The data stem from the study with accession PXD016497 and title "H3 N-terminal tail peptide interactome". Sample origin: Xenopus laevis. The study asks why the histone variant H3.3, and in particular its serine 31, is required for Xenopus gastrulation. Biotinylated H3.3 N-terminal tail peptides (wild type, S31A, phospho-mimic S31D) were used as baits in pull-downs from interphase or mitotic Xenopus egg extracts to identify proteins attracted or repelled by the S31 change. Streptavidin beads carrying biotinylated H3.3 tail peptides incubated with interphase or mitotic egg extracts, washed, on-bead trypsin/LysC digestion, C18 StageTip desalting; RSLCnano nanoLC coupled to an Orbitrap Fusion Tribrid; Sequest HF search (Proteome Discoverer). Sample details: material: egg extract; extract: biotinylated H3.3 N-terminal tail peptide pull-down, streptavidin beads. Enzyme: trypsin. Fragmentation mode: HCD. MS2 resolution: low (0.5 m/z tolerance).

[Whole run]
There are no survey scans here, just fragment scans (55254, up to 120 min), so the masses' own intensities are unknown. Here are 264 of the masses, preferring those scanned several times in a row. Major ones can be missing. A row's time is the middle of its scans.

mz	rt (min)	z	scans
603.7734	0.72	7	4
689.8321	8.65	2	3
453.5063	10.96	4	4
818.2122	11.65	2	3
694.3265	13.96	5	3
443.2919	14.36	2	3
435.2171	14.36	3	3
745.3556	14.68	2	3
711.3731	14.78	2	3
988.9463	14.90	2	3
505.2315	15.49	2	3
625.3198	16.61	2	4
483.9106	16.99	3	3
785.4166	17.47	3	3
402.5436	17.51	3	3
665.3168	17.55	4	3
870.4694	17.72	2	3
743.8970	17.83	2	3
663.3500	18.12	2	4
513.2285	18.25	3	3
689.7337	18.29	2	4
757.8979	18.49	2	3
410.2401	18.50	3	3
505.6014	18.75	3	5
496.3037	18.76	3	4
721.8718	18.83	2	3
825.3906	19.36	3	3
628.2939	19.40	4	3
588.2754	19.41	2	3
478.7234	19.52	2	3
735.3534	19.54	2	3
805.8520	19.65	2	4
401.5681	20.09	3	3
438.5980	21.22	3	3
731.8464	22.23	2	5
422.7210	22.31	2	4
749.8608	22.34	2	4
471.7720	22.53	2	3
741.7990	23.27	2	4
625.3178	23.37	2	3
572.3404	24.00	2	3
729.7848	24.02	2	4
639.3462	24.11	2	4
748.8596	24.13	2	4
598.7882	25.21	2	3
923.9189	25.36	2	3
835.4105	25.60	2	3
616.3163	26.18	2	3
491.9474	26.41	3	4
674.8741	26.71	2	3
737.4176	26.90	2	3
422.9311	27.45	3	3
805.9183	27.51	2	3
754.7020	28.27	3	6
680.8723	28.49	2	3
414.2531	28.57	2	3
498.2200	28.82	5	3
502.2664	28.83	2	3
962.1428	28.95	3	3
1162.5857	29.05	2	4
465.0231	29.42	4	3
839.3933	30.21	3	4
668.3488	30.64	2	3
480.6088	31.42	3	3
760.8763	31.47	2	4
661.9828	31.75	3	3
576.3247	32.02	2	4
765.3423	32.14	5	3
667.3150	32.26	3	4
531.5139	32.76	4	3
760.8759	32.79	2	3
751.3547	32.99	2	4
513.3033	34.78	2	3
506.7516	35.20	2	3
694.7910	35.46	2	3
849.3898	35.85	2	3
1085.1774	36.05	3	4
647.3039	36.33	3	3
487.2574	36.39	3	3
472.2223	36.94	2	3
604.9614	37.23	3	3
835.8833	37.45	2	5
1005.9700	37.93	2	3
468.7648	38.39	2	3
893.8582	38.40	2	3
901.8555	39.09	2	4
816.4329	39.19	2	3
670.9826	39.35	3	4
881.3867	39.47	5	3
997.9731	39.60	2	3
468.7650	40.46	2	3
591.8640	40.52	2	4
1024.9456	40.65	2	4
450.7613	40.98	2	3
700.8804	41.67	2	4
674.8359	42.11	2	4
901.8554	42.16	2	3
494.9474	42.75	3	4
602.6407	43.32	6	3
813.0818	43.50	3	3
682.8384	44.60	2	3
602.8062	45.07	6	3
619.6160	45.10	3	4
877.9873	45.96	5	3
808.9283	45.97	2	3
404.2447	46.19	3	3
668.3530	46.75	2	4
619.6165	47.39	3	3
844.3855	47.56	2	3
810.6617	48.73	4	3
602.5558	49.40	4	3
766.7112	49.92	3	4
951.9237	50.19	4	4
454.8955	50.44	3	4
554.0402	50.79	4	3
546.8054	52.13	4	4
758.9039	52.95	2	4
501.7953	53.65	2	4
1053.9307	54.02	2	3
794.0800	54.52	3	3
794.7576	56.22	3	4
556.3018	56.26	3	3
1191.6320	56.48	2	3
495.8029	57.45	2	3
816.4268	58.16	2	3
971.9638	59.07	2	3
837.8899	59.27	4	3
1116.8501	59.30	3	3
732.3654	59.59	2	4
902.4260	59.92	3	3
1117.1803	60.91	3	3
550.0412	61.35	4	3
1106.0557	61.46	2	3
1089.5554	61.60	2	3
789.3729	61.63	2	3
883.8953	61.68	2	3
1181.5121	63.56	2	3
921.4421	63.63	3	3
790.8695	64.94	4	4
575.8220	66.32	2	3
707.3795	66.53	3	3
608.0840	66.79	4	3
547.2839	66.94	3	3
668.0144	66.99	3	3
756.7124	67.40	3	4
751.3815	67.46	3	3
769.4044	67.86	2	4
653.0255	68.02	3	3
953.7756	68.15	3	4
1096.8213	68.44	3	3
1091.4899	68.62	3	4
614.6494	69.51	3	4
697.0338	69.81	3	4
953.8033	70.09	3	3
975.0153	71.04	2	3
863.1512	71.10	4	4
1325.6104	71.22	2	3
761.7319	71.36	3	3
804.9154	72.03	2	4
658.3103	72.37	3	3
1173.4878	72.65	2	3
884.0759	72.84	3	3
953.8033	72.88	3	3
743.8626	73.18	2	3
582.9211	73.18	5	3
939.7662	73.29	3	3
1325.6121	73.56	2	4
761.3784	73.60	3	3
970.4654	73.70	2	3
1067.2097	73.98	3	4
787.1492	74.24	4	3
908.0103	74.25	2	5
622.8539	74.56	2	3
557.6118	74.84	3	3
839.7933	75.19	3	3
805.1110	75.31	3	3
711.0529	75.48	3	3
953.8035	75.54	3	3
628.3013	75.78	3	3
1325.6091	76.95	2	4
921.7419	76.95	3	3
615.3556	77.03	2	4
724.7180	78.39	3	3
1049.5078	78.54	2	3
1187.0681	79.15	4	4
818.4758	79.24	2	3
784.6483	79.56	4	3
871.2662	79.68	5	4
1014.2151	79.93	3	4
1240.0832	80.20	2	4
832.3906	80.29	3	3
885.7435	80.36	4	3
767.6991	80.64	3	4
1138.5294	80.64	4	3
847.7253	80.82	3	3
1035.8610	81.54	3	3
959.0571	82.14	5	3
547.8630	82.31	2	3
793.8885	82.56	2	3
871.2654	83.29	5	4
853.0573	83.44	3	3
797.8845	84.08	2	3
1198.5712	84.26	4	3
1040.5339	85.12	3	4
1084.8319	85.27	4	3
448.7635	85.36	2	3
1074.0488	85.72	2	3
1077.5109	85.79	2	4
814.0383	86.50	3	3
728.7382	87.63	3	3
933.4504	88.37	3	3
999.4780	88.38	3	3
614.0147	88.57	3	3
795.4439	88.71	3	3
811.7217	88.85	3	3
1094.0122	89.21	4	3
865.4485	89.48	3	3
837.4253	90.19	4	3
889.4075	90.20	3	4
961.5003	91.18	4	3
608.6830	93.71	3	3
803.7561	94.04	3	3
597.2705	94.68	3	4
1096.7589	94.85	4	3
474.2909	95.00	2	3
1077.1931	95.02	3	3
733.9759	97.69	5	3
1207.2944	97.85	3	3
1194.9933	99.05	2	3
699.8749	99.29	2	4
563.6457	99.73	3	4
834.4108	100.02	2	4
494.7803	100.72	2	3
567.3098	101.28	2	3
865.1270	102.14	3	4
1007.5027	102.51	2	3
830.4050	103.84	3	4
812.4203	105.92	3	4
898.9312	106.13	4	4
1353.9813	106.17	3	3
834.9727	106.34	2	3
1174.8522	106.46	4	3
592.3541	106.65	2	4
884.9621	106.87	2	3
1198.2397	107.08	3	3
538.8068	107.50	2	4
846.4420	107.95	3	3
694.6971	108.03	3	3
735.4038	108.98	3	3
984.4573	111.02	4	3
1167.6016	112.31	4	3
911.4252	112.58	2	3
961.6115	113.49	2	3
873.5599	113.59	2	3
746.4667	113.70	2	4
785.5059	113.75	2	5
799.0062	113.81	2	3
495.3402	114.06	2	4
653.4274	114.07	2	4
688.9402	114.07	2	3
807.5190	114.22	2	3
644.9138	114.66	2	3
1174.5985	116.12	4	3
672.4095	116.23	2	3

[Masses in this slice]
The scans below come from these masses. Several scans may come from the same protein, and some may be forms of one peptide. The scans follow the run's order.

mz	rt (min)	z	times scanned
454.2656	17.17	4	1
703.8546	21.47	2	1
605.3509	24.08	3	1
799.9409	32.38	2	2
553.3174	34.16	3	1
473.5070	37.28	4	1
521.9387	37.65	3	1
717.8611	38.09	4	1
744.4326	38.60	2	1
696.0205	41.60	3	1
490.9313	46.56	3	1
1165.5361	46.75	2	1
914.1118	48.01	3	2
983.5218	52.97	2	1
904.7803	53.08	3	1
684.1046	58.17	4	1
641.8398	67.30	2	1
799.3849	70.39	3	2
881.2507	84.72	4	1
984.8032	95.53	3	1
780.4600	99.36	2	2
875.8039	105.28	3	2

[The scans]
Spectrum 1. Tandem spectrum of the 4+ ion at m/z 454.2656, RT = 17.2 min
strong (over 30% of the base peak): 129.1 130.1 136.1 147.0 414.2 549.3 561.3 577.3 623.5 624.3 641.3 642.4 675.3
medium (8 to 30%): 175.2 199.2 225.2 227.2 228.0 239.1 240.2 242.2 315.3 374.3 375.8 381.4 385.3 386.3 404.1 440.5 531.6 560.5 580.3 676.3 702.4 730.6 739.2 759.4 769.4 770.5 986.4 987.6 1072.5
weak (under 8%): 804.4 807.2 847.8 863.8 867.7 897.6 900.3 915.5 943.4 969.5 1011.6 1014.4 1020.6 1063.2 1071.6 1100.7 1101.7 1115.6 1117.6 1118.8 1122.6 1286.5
Likeliest peptide: RASVYVQLQKPNAAIR (firm, 99%)
Annotation:
y1	175.2
y6	641.3
y7	769.4
y7^2+	385.3
y8	897.6
b2	228.0
b3	315.3
b4	414.2
b5	577.3
b7	804.4
y6-NH3	624.3
a1	129.1
a5	549.3
immonium Y	136.1
y6 iso1	642.4
y7 iso1	770.5

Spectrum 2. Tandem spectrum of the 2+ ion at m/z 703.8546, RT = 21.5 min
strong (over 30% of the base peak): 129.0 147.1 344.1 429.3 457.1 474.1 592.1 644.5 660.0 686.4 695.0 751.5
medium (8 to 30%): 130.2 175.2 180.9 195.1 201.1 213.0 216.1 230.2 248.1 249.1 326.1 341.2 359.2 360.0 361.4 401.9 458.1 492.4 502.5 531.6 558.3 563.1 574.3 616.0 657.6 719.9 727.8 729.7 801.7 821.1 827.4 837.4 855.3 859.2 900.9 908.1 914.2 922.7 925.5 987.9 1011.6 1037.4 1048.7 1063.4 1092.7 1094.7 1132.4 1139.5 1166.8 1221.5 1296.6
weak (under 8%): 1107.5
Likeliest peptide: no confident match

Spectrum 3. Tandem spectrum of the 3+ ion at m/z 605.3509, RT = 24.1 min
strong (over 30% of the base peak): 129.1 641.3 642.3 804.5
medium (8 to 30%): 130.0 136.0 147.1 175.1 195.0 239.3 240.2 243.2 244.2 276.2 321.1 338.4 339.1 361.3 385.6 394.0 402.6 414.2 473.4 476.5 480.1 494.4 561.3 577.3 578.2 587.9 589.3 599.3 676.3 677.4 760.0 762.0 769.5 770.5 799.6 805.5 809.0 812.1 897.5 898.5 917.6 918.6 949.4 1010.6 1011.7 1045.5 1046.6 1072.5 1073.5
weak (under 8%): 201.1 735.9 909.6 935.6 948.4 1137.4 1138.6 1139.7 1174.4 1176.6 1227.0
Same neutral mass as scan 1, in a different charge state, but 7 min later. Recurring here: scan 1's b4, b5, b7, y1, y6, y7 and y8.
Likeliest peptide: RASVYVQLQKPNAAIR (firm, 99%)
Annotation:
y1	175.1
y6	641.3
y7	769.5
y8	897.5
y9	1010.6
b4	414.2
b5	577.3
b6	676.3
b6^2+	339.1
b7	804.5
b7^2+	402.6
b8	917.6
b9	1045.5
a1	129.1
prec-H2O^3+	599.3
immonium Y	136.0
y6 iso1	642.3
y7 iso1	770.5
b7 iso1	805.5
y8 iso1	898.5
y9 iso1	1011.7
b9 iso1	1046.6

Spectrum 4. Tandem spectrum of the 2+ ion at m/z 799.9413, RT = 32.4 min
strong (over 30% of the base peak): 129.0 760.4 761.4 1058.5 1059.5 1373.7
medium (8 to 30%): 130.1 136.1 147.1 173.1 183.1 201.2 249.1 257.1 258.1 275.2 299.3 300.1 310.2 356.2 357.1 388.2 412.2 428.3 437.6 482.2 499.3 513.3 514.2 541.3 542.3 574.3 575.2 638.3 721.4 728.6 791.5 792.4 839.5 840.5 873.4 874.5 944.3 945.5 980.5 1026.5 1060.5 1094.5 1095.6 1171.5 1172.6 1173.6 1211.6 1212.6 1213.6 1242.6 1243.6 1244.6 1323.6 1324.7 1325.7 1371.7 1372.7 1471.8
Likeliest peptide: KVEAINALGEGELQK (firm, 99%)
Annotation:
y1	147.1
y2	275.2
y3	388.2
y5	574.3
y7	760.4
y8	873.4
y9	944.3
y10	1058.5
y11	1171.5
y12	1242.6
y13	1371.7
b3	357.1
b5	541.3
b8	839.5
b12	1211.6
b13	1324.7
y1-H2O	129.0
y2-H2O	257.1
y4-H2O	499.3
b6-NH3	638.3
a5	513.3
b4 or y8-H2O^2+	428.3
y8 iso1	874.5
b13 iso1	1325.7

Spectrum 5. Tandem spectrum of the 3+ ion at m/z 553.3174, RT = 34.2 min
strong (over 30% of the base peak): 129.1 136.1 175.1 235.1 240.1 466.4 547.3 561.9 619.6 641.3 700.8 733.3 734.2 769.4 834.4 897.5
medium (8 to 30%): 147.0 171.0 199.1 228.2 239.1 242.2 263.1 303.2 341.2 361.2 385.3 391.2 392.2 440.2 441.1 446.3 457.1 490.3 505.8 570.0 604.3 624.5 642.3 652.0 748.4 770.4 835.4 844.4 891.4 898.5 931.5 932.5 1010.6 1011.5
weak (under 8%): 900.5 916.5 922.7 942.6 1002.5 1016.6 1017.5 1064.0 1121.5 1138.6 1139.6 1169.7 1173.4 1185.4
Compared with scan 3, this peptide measures about 156.10 Da lighter. The peaks in common include that scan's y1, y6, y7, y8 and y9.
Likeliest peptide: ASVYVQLQKPNAAIR (firm, 99%)
Annotation:
y1	175.1
y6	641.3
y7	769.4
y7^2+	385.3
y8	897.5
y9	1010.6
y9^2+	505.8
y10	1138.6
y10^2+	570.0
y11^2+	619.6
y12^2+	700.8
y3-H2O	341.2
b3-H2O	240.1
prec-H2O^3+	547.3
immonium Y	136.1
y6 iso1	642.3
y7 iso1	770.4
y8 iso1	898.5
y9 iso1	1011.5

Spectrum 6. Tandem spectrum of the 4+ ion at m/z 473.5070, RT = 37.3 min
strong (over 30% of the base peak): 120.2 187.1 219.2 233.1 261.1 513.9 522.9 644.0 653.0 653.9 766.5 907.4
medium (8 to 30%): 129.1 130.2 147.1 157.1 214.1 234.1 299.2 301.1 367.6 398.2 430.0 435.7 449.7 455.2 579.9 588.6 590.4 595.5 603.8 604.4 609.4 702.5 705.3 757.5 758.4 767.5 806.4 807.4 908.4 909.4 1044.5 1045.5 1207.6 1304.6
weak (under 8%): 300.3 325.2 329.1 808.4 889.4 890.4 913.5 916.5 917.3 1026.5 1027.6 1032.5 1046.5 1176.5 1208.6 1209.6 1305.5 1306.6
Likeliest peptide: IFVGGLPYHTTDSSLRK (firm, 99%)
Annotation:
y1	147.1
y5	590.4
y6	705.3
y7	806.4
y8	907.4
y9	1044.5
y9^2+	522.9
y10	1207.6
y10^2+	604.4
y11	1304.6
y11^2+	653.0
y11^3+	435.7
y14^2+	766.5
b2	261.1
y1-H2O	129.1
y3-H2O	398.2
y8-NH3	890.4
y9-H2O	1026.5
y9-H2O^2+	513.9
y10-H2O^2+	595.5
y11-H2O^2+	644.0
y14-H2O^2+	757.5
a2	233.1
immonium F	120.2
y7 iso1	807.4
y8 iso1	908.4
y9-H2O iso1	1027.6
y9 iso1	1045.5
y10 iso1	1208.6
y11 iso1	1305.5

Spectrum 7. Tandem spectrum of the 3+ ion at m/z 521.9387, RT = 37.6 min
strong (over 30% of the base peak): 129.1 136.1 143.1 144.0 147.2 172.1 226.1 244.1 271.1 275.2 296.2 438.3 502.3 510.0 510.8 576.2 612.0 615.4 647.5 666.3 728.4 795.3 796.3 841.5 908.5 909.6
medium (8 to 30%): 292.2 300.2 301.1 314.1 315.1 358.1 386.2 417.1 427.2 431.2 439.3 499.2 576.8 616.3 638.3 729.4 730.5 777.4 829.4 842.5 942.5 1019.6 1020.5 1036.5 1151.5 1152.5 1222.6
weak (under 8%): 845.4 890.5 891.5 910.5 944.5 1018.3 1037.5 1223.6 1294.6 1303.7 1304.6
Likeliest peptide: NGVAADQLEDIYKK (firm, 99%)
Annotation:
y1	147.2
y2	275.2
y3	438.3
y5	666.3
y6	795.3
y7	908.5
y8	1036.5
y9	1151.5
y9^2+	576.2
y10	1222.6
y10^2+	612.0
y11^2+	647.5
b2	172.1
b3	271.1
y1-H2O	129.1
y6-H2O	777.4
y7-H2O	890.5
y7-NH3	891.5
y8-NH3	1019.6
a2	144.0
a4	314.1
y11-H2O^2+ or b7-H2O	638.3
immonium Y	136.1
y3 iso1	439.3
y6 iso1	796.3
y7 iso1	909.6
y8-NH3 iso1	1020.5
y8 iso1	1037.5
y9 iso1	1152.5
y10 iso1	1223.6

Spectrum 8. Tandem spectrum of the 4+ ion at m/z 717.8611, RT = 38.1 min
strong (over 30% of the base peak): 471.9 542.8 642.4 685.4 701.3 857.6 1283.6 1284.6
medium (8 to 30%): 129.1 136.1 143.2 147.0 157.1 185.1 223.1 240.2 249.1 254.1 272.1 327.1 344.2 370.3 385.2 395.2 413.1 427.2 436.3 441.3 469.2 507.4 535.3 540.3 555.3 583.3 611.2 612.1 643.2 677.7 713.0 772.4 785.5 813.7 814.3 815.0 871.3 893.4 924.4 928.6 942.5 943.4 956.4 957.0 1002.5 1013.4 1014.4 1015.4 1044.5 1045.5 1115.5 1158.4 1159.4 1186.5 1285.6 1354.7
Likeliest peptide: LASMPSGGAVAAAASGGSAAPAAGGSAAPAEEKK (firm, 99%)
Annotation:
y1	147.0
y7	772.4
y11	1044.5
y12	1115.5
y13	1186.5
y14	1283.6
y14^2+	642.4
y15	1354.7
y18^2+	785.5
y20^2+	857.6
y21^2+	893.4
y22^2+	928.6
b2	185.1
b3	272.1
b10	871.3
b11	942.5
b11^2+	471.9
b12	1013.4
y1-H2O	129.1
b3-H2O	254.1
b4-H2O	385.2
b11-H2O	924.4
a2	157.1
b13^2+ or y19^3+	542.8
b8 or y6	701.3
b11 iso1	943.4
y11 iso1	1045.5
y14 iso1	1284.6

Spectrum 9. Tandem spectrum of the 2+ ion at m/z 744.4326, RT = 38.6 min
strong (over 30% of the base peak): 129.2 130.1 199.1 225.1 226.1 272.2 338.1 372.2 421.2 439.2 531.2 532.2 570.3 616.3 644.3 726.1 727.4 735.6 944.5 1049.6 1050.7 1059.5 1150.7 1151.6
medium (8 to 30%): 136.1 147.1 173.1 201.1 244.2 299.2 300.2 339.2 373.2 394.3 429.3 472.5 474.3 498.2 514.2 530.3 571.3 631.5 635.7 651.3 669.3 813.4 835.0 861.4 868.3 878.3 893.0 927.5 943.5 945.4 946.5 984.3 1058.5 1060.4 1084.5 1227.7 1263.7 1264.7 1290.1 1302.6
Likeliest peptide: SHITPVLAVPTPQK (firm, 99%)
Annotation:
y1	147.1
y3	372.2
y5	570.3
y6	669.3
y10	1049.6
y11	1150.7
y12	1263.7
b2	225.1
b3	338.1
b4	439.2
y6-H2O	651.3
b4-H2O	421.2
prec-H2O^2+	735.6
y5 iso1	571.3
y10 iso1	1050.7
y11 iso1	1151.6
y12 iso1	1264.7

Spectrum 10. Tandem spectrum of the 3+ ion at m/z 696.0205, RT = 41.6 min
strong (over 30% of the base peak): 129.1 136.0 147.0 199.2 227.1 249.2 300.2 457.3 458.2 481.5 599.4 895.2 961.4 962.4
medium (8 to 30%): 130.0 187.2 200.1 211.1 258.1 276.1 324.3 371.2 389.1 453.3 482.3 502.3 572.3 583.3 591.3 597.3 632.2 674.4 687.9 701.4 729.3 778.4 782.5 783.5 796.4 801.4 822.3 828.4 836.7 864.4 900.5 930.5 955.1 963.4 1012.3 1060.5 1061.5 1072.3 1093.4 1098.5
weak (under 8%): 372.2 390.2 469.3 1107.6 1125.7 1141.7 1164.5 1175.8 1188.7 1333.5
Likeliest peptide: LIAPGTDETQVPYEDPGKR (firm, 99%)
Annotation:
y4	457.3
y5	572.3
y6	701.4
y7	864.4
y8	961.4
y8^2+	481.5
y9	1060.5
y10	1188.7
y16^2+	895.2
y17^2+	930.5
b2	227.1
b11	1125.7
b11-H2O	1107.6
a2	199.2
immonium Y	136.0
y4 iso1	458.2
y8 iso1	962.4
y9 iso1	1061.5

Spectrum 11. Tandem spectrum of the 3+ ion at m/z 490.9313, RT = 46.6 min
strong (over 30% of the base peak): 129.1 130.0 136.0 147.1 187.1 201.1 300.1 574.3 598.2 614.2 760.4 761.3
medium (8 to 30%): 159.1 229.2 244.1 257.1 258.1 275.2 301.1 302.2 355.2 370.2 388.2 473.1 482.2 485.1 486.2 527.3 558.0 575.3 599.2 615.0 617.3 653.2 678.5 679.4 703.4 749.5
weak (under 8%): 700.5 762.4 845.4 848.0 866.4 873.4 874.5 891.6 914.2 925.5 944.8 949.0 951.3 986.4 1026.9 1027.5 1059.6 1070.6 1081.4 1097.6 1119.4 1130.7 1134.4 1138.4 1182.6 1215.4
Against scan 4, the neutral mass is about 128.10 Da lighter. Recurring here: that scan's y1, y2, y3, y5, y7 and y8. Moved by the same mass: that scan's b3 to 229.2 (b2 here).
Likeliest peptide: VEAINALGEGELQK (firm, 99%)
Annotation:
y1	147.1
y2	275.2
y3	388.2
y5	574.3
y6	703.4
y7	760.4
y8	873.4
y9^2+	473.1
b2	229.2
b3	300.1
b5	527.3
b6	598.2
y1-H2O	129.1
y2-H2O	257.1
y2-NH3	258.1
y3-H2O	370.2
a2	201.1
prec-H2O^3+	485.1
y5 iso1	575.3
y7 iso1	761.3

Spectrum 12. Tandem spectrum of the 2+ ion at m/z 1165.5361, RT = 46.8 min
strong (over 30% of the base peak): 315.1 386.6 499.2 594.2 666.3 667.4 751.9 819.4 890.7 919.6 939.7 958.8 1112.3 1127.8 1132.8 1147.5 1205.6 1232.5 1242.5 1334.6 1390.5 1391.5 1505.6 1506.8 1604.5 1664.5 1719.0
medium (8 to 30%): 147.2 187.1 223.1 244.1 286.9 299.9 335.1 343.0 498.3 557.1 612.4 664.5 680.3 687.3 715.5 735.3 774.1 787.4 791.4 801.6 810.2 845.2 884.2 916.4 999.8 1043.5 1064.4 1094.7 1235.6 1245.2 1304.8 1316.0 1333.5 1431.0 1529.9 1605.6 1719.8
Likeliest peptide: GEQIALNVDGTSNDETSTYSTK (firm, 99%)
Annotation:
y1	147.2
y3	335.1
y4	498.3
y7	787.4
y8	916.4
y11	1232.5
y12	1333.5
y13	1390.5
y14	1505.6
y15	1604.5
y16	1719.0
b2	187.1
b3	315.1
b5	499.2
b6	612.4
b6-H2O	594.2
a3	286.9
y13 iso1	1391.5
y15 iso1	1605.6

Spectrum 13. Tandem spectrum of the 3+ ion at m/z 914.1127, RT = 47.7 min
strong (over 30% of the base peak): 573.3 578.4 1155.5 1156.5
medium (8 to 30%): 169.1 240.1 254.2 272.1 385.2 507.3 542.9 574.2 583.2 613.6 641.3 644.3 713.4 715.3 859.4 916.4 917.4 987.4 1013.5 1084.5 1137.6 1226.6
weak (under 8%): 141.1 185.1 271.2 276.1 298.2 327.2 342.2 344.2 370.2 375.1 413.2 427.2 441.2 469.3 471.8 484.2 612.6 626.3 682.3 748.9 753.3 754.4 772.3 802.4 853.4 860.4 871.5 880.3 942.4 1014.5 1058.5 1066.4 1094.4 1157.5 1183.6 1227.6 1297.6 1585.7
Relative to scan 8, this peptide measures about 128.10 Da lighter. Shared peaks include that scan's b2, b3, b10 and b11. Moved by the same mass: that scan's y11 to 916.4 (y10 here), y12 to 987.4 (y11 here), y13 to 1058.5 (y12 here), y15 to 1226.6 (y14 here).
Likeliest peptide: LASMPSGGAVAAAASGGSAAPAAGGSAAPAEEK (firm, 99%)
Annotation:
y2	276.1
y5	573.3
y7	715.3
y8	802.4
y9	859.4
y10	916.4
y11	987.4
y12	1058.5
y14	1226.6
y15	1297.6
b2	185.1
b3	272.1
b9	772.3
b10	871.5
b11	942.4
b12^2+	507.3
b13^2+	542.9
b3-H2O	254.2
b4-H2O	385.2
b10-H2O	853.4
b16-H2O^2+	641.3
b18-H2O^2+	713.4
b19-H2O^2+	748.9
a4	375.1
y13^2+ or b14^2+	578.4
y6 or b7	644.3
b12 or b26^2+	1013.5
b13 or b28^2+	1084.5
b14-H2O or y13-H2O	1137.6
y13 or b14	1155.5
y5 iso1	574.2
y9 iso1	860.4
y10 iso1	917.4
y14 iso1	1227.6

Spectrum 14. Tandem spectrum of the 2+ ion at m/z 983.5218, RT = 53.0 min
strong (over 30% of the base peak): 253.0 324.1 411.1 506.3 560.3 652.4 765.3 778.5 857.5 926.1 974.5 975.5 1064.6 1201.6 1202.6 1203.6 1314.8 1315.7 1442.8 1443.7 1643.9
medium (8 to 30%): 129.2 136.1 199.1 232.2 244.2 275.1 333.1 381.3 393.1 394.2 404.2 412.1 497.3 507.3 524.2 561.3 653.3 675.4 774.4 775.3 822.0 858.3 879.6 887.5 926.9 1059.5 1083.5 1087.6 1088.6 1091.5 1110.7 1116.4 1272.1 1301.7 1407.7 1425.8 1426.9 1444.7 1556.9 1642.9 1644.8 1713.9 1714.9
Likeliest peptide: DHASIQINIAEVDKVTGR (firm, 99%)
Annotation:
y2	232.2
y3	333.1
y5	560.3
y6	675.4
y7	774.4
y10	1087.6
y11	1201.6
y12	1314.8
y13	1442.8
y14^2+	778.5
y15	1642.9
y15^2+	822.0
y16	1713.9
y16^2+	857.5
y17^2+	926.1
b2	253.0
b3	324.1
b4	411.1
b5	524.2
b6	652.4
b7	765.3
b8	879.6
y13-NH3	1425.8
b4-H2O	393.1
b5-H2O	506.3
b4 iso1	412.1
b5-H2O iso1	507.3
y5 iso1	561.3
b6 iso1	653.3
y10 iso1	1088.6
y13-NH3 iso1	1426.9
y15 iso1	1643.9
y16 iso1	1714.9

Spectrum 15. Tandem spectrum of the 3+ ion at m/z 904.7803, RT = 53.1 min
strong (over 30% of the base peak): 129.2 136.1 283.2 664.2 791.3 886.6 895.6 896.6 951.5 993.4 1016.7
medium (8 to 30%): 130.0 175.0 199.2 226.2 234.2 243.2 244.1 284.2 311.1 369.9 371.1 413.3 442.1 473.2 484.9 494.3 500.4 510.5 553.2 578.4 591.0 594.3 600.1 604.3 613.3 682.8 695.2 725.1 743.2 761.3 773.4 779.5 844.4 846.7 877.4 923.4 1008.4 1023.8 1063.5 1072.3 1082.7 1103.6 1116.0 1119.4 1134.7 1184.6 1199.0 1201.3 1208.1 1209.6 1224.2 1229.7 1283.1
Likeliest peptide: FYNQQNQPNLDTQKGPESLLYSK (firm, 98%)
Annotation:
y2	234.2
y3^2+	199.2
y4	510.5
y9	993.4
y16^2+	895.6
y18^2+	1016.7
y22^2+	1283.1
b2	311.1
b4	553.2
b7	923.4
y1-H2O	129.2
y10-H2O	1103.6
y16-H2O^2+	886.6
b5-NH3	664.2
a2	283.2
immonium Y	136.1

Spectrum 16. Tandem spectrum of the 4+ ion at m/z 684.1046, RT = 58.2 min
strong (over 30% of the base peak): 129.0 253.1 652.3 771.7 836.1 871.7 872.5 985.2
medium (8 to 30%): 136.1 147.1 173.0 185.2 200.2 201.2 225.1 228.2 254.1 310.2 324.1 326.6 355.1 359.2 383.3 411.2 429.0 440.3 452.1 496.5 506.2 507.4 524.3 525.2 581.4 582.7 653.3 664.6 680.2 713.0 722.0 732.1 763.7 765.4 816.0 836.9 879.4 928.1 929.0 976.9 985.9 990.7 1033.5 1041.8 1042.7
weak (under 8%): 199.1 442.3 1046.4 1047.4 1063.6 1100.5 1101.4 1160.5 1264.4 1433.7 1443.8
Relative to scan 14, this peptide measures about 767.36 Da heavier. Shared peaks include scan 14's b2, b3, b4, b5, b6, b7 and b8. Moved by the same mass: that scan's y3 to 1100.5 (y9 here).
Likeliest peptide: DHASIQINIAEVDKVTGRFNSQYK (firm, 99%)
Annotation:
y1	147.1
y2	310.2
y9	1100.5
y11^2+	664.6
y12^2+	722.0
y13^2+	771.7
y14^2+	836.1
y15^2+	871.7
y15^3+	581.4
y16^2+	928.1
y17^2+	985.2
y18^2+	1041.8
b2	253.1
b3	324.1
b4	411.2
b5	524.3
b6	652.3
b6^2+	326.6
b7	765.4
b7^2+	383.3
b8	879.4
b8^2+	440.3
b10	1063.6
y1-H2O	129.0
y12-H2O^2+	713.0
b5-H2O	506.2
a2	225.1
immonium Y	136.1
b6 iso1	653.3
y9 iso1	1101.4

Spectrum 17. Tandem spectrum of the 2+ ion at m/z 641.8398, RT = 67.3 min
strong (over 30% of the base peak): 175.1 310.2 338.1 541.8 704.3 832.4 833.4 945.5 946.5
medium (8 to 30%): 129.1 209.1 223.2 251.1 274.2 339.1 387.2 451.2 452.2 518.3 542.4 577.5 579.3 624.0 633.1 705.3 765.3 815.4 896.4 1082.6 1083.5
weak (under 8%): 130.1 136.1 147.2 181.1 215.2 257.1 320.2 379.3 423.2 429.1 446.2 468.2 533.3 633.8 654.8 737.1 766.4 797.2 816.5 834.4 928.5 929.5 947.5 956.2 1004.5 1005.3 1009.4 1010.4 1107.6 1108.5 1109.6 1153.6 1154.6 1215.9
Likeliest peptide: (ac)-SAHLQWMIVR (firm, 99%)
Annotation:
y1	175.1
y2	274.2
y3	387.2
y4	518.3
y5	704.3
y6	832.4
y7	945.5
y8	1082.6
y8^2+	541.8
y9	1153.6
y9^2+	577.5
b3	338.1
b4	451.2
b5	579.3
b6	765.3
b7	896.4
b8	1009.4
b9	1108.5
y2-NH3	257.1
y6-NH3	815.4
y7-NH3	928.5
b3-H2O	320.2
a3	310.2
a4	423.2
prec-H2O^2+	633.1
b4 iso1	452.2
y5 iso1	705.3
b6 iso1	766.4
y6-NH3 iso1	816.5
y6 iso1	833.4
y7 iso1	946.5
b8 iso1	1010.4
y8 iso1	1083.5
b9 iso1	1109.6
y9 iso1	1154.6

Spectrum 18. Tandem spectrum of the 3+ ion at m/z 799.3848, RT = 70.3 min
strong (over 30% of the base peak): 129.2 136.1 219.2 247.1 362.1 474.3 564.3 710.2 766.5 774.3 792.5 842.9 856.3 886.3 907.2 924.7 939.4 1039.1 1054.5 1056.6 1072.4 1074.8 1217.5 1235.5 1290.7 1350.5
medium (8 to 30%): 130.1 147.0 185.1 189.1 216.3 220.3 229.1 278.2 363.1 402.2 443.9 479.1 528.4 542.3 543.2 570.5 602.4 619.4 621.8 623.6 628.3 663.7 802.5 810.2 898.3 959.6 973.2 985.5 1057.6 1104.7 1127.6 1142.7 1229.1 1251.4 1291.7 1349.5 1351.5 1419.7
Likeliest peptide: STMDNQTTVQYAGLMHQLVMK (firm, 99%)
Annotation:
y1	147.0
y2	278.2
y7	886.3
y7^2+	443.9
y9	1056.6
y10	1127.6
y10^2+	564.3
y11	1290.7
y12^2+	710.2
y14^2+	810.2
y16^2+	924.7
y18^2+	1039.1
y19^2+	1104.7
b2	189.1
y1-H2O	129.2
immonium Y	136.1
y9 iso1	1057.6
y11 iso1	1291.7

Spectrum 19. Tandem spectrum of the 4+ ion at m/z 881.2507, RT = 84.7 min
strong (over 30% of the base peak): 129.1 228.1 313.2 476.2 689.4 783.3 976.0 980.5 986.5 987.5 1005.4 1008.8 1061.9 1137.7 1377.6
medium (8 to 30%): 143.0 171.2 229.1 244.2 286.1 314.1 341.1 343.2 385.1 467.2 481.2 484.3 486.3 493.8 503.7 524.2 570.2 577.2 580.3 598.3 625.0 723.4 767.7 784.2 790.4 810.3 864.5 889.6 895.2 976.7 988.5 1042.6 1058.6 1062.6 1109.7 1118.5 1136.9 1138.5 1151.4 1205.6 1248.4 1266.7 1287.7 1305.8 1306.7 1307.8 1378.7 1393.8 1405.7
Likeliest peptide: IGGIGTVPVGRVETGVIKPGMVVTFAPVNVTTEVK (tentative, 45%) or IGGIGTVPVGRVETGVLKPGMVVTFAPVNVTTEVK (tentative, 45%)
The I/L forms fit the peaks equally well.
Annotation for the first candidate:
y4	476.2
y5	577.2
y7	790.4
y8	889.6
y9	986.5
y9^2+	493.8
y12	1305.8
y17^2+	895.2
y28^3+	976.0
y29^3+	1008.8
y30^3+	1042.6
b3	228.1
b4	341.1
b7	598.3
b15	1393.8
y1-H2O	129.1
y12-H2O	1287.7
b6-H2O	481.2
b7-H2O	580.3
a2	143.0
b2 or b4^2+	171.2
y9 iso1	987.5

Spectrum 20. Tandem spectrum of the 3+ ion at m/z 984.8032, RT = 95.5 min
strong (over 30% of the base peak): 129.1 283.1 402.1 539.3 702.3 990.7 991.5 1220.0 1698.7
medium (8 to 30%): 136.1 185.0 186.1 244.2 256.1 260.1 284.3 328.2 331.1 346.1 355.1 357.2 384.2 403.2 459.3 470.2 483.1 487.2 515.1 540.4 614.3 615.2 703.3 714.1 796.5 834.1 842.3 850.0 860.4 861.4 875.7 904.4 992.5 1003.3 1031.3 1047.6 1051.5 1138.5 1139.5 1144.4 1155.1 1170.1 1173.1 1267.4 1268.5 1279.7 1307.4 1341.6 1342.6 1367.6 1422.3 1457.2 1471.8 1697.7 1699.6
Likeliest peptide: SGDAAIVDMIPGKPMCVESFSDYPPLGR (firm, 99%)
Annotation:
y5	539.3
y6	702.3
y8	904.4
y9	1051.5
y10	1138.5
y15	1697.7
y18^2+	990.7
y21^2+	1170.1
y22^2+	1220.0
b3	260.1
b4	331.1
b5	402.1
b6	515.1
b7	614.3
b9	860.4
y3-NH3	328.2
b5-H2O	384.2
b9-H2O	842.3
a6 or b10^2+	487.2
immonium Y	136.1
b5 iso1	403.2
y5 iso1	540.4
b7 iso1	615.2
y6 iso1	703.3
b9 iso1	861.4
y10 iso1	1139.5
y15 iso1	1698.7

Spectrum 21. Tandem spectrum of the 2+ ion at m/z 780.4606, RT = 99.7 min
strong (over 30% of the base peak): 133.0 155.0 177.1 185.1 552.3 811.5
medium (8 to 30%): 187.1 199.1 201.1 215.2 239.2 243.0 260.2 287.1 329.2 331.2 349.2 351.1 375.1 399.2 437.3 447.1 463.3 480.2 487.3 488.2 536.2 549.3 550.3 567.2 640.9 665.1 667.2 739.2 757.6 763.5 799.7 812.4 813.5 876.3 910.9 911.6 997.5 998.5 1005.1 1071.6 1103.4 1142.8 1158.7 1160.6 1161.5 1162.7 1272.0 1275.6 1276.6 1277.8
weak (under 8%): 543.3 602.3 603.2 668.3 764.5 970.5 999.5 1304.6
Likeliest peptide: LAVDYSVPLIIDIK as its M+1 isotope (firm, 99%)
Annotation:
y2	260.2
y3	375.1
y4	488.2
y7	811.5
y9	997.5
y10	1160.6
y11	1275.6
b2	185.1
b4	399.2
b10	1071.6
y2-NH3	243.0
y7 iso1	812.4
y9 iso1	998.5
y10 iso1	1161.5

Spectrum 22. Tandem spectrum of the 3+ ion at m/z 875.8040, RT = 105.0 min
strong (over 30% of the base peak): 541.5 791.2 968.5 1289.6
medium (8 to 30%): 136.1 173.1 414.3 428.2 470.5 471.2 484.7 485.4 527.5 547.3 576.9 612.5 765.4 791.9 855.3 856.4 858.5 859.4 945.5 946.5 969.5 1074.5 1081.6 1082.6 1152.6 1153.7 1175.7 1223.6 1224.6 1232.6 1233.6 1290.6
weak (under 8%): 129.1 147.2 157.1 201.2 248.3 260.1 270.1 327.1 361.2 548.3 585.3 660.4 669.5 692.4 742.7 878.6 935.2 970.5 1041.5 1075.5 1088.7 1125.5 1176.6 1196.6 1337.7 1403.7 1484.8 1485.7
Likeliest peptide: MRYVAAYLLAALGGTESPTIADLTK (firm, 99%)
Annotation:
y1	147.2
y2	248.3
y3	361.2
y5	547.3
y6	660.4
y8	858.5
y9	945.5
y10	1074.5
y11	1175.7
y12	1232.6
y13	1289.6
b6	692.4
b7	855.3
b7^2+	428.2
b8	968.5
b8^2+	484.7
b9	1081.6
b9^2+	541.5
b10	1152.6
b10^2+	576.9
b11	1223.6
b11^2+	612.5
y1-H2O	129.1
b2-H2O	270.1
a2	260.1
immonium Y	136.1
b7 iso1	856.4
y8 iso1	859.4
y9 iso1	946.5
b8 iso1	969.5
y11 iso1	1176.6
b11 iso1	1224.6
y12 iso1	1233.6
y13 iso1	1290.6

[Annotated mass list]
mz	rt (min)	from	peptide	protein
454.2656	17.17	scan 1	RASVYVQLQKPNAAIR	STI1 domain-containing protein (A0A974D4C8)
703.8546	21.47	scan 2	unknown	-
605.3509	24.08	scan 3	RASVYVQLQKPNAAIR	STI1 domain-containing protein (A0A974D4C8)
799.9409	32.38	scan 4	KVEAINALGEGELQK	STI1 domain-containing protein (A0A974D4C8)
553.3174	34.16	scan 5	ASVYVQLQKPNAAIR	STI1 domain-containing protein (A0A974D4C8)
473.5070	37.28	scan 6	IFVGGLPYHTTDSSLRK	rbm24-a (or a close relative)
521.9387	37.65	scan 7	NGVAADQLEDIYKK	rpl5-b
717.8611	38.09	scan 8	LASMPSGGAVAAAASGGSAAPAAGGSAAPAEEKK	rplp2.L
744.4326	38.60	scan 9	SHITPVLAVPTPQK	tcof1.S
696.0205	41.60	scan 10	LIAPGTDETQVPYEDPGKR	cad.L
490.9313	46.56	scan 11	VEAINALGEGELQK	STI1 domain-containing protein (A0A974D4C8)
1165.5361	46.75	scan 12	GEQIALNVDGTSNDETSTYSTK	polr3e.L
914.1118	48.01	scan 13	LASMPSGGAVAAAASGGSAAPAAGGSAAPAEEK	rplp2.L
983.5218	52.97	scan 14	DHASIQINIAEVDKVTGR	rps21
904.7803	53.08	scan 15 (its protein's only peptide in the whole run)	FYNQQNQPNLDTQKGPESLLYSK	zmym3.L (rests on one peptide)
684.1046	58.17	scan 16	DHASIQINIAEVDKVTGRFNSQYK	rps21
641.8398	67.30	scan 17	(ac)-SAHLQWMIVR	Large ribosomal subunit protein eL28 (A0A974CGN8)
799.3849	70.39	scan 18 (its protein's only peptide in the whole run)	STMDNQTTVQYAGLMHQLVMK	Roadblock/LAMTOR2 domain-containing protein (A0A974H132) (rests on one peptide)
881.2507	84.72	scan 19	IGGIGTVPVGRVETGVIKPGMVVTFAPVNVTTEVK (I or L uncertain)	eef1as
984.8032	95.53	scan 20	SGDAAIVDMIPGKPMCVESFSDYPPLGR	eef1as
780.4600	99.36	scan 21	LAVDYSVPLIIDIK as its M+1 isotope	cad.L
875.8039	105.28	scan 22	MRYVAAYLLAALGGTESPTIADLTK	rplp2.L

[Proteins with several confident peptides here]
- Scans 1, 3, 4, 5 and 11: 4 peptides of STI1 domain-containing protein (XELAEV_18023555mg, A0A974D4C8). These scans cover residues 116-130 and 152-167 of its 376 residues.
- Scans 8, 13 and 22: 3 peptides of Large ribosomal subunit protein P2 (rplp2.L, Q0IHG1). These scans cover residues 1-25 and 62-95 of its 115 residues.
- Scans 10 and 21: 2 peptides of Multifunctional protein CAD (cad.L, A0A8J1KQN7). These scans cover residues 141-159 and 1427-1440 of its 2248 residues.
- Scans 14 and 16: 2 peptides of Small ribosomal subunit protein eS21 (rps21, Q6AZJ9). These scans cover residues 28-51 of its 83 residues.
- Scans 19 and 20: 2 peptides of Elongation factor 1-alpha, somatic form (eef1as, P13549). These scans cover residues 256-290 and 396-423 of its 462 residues.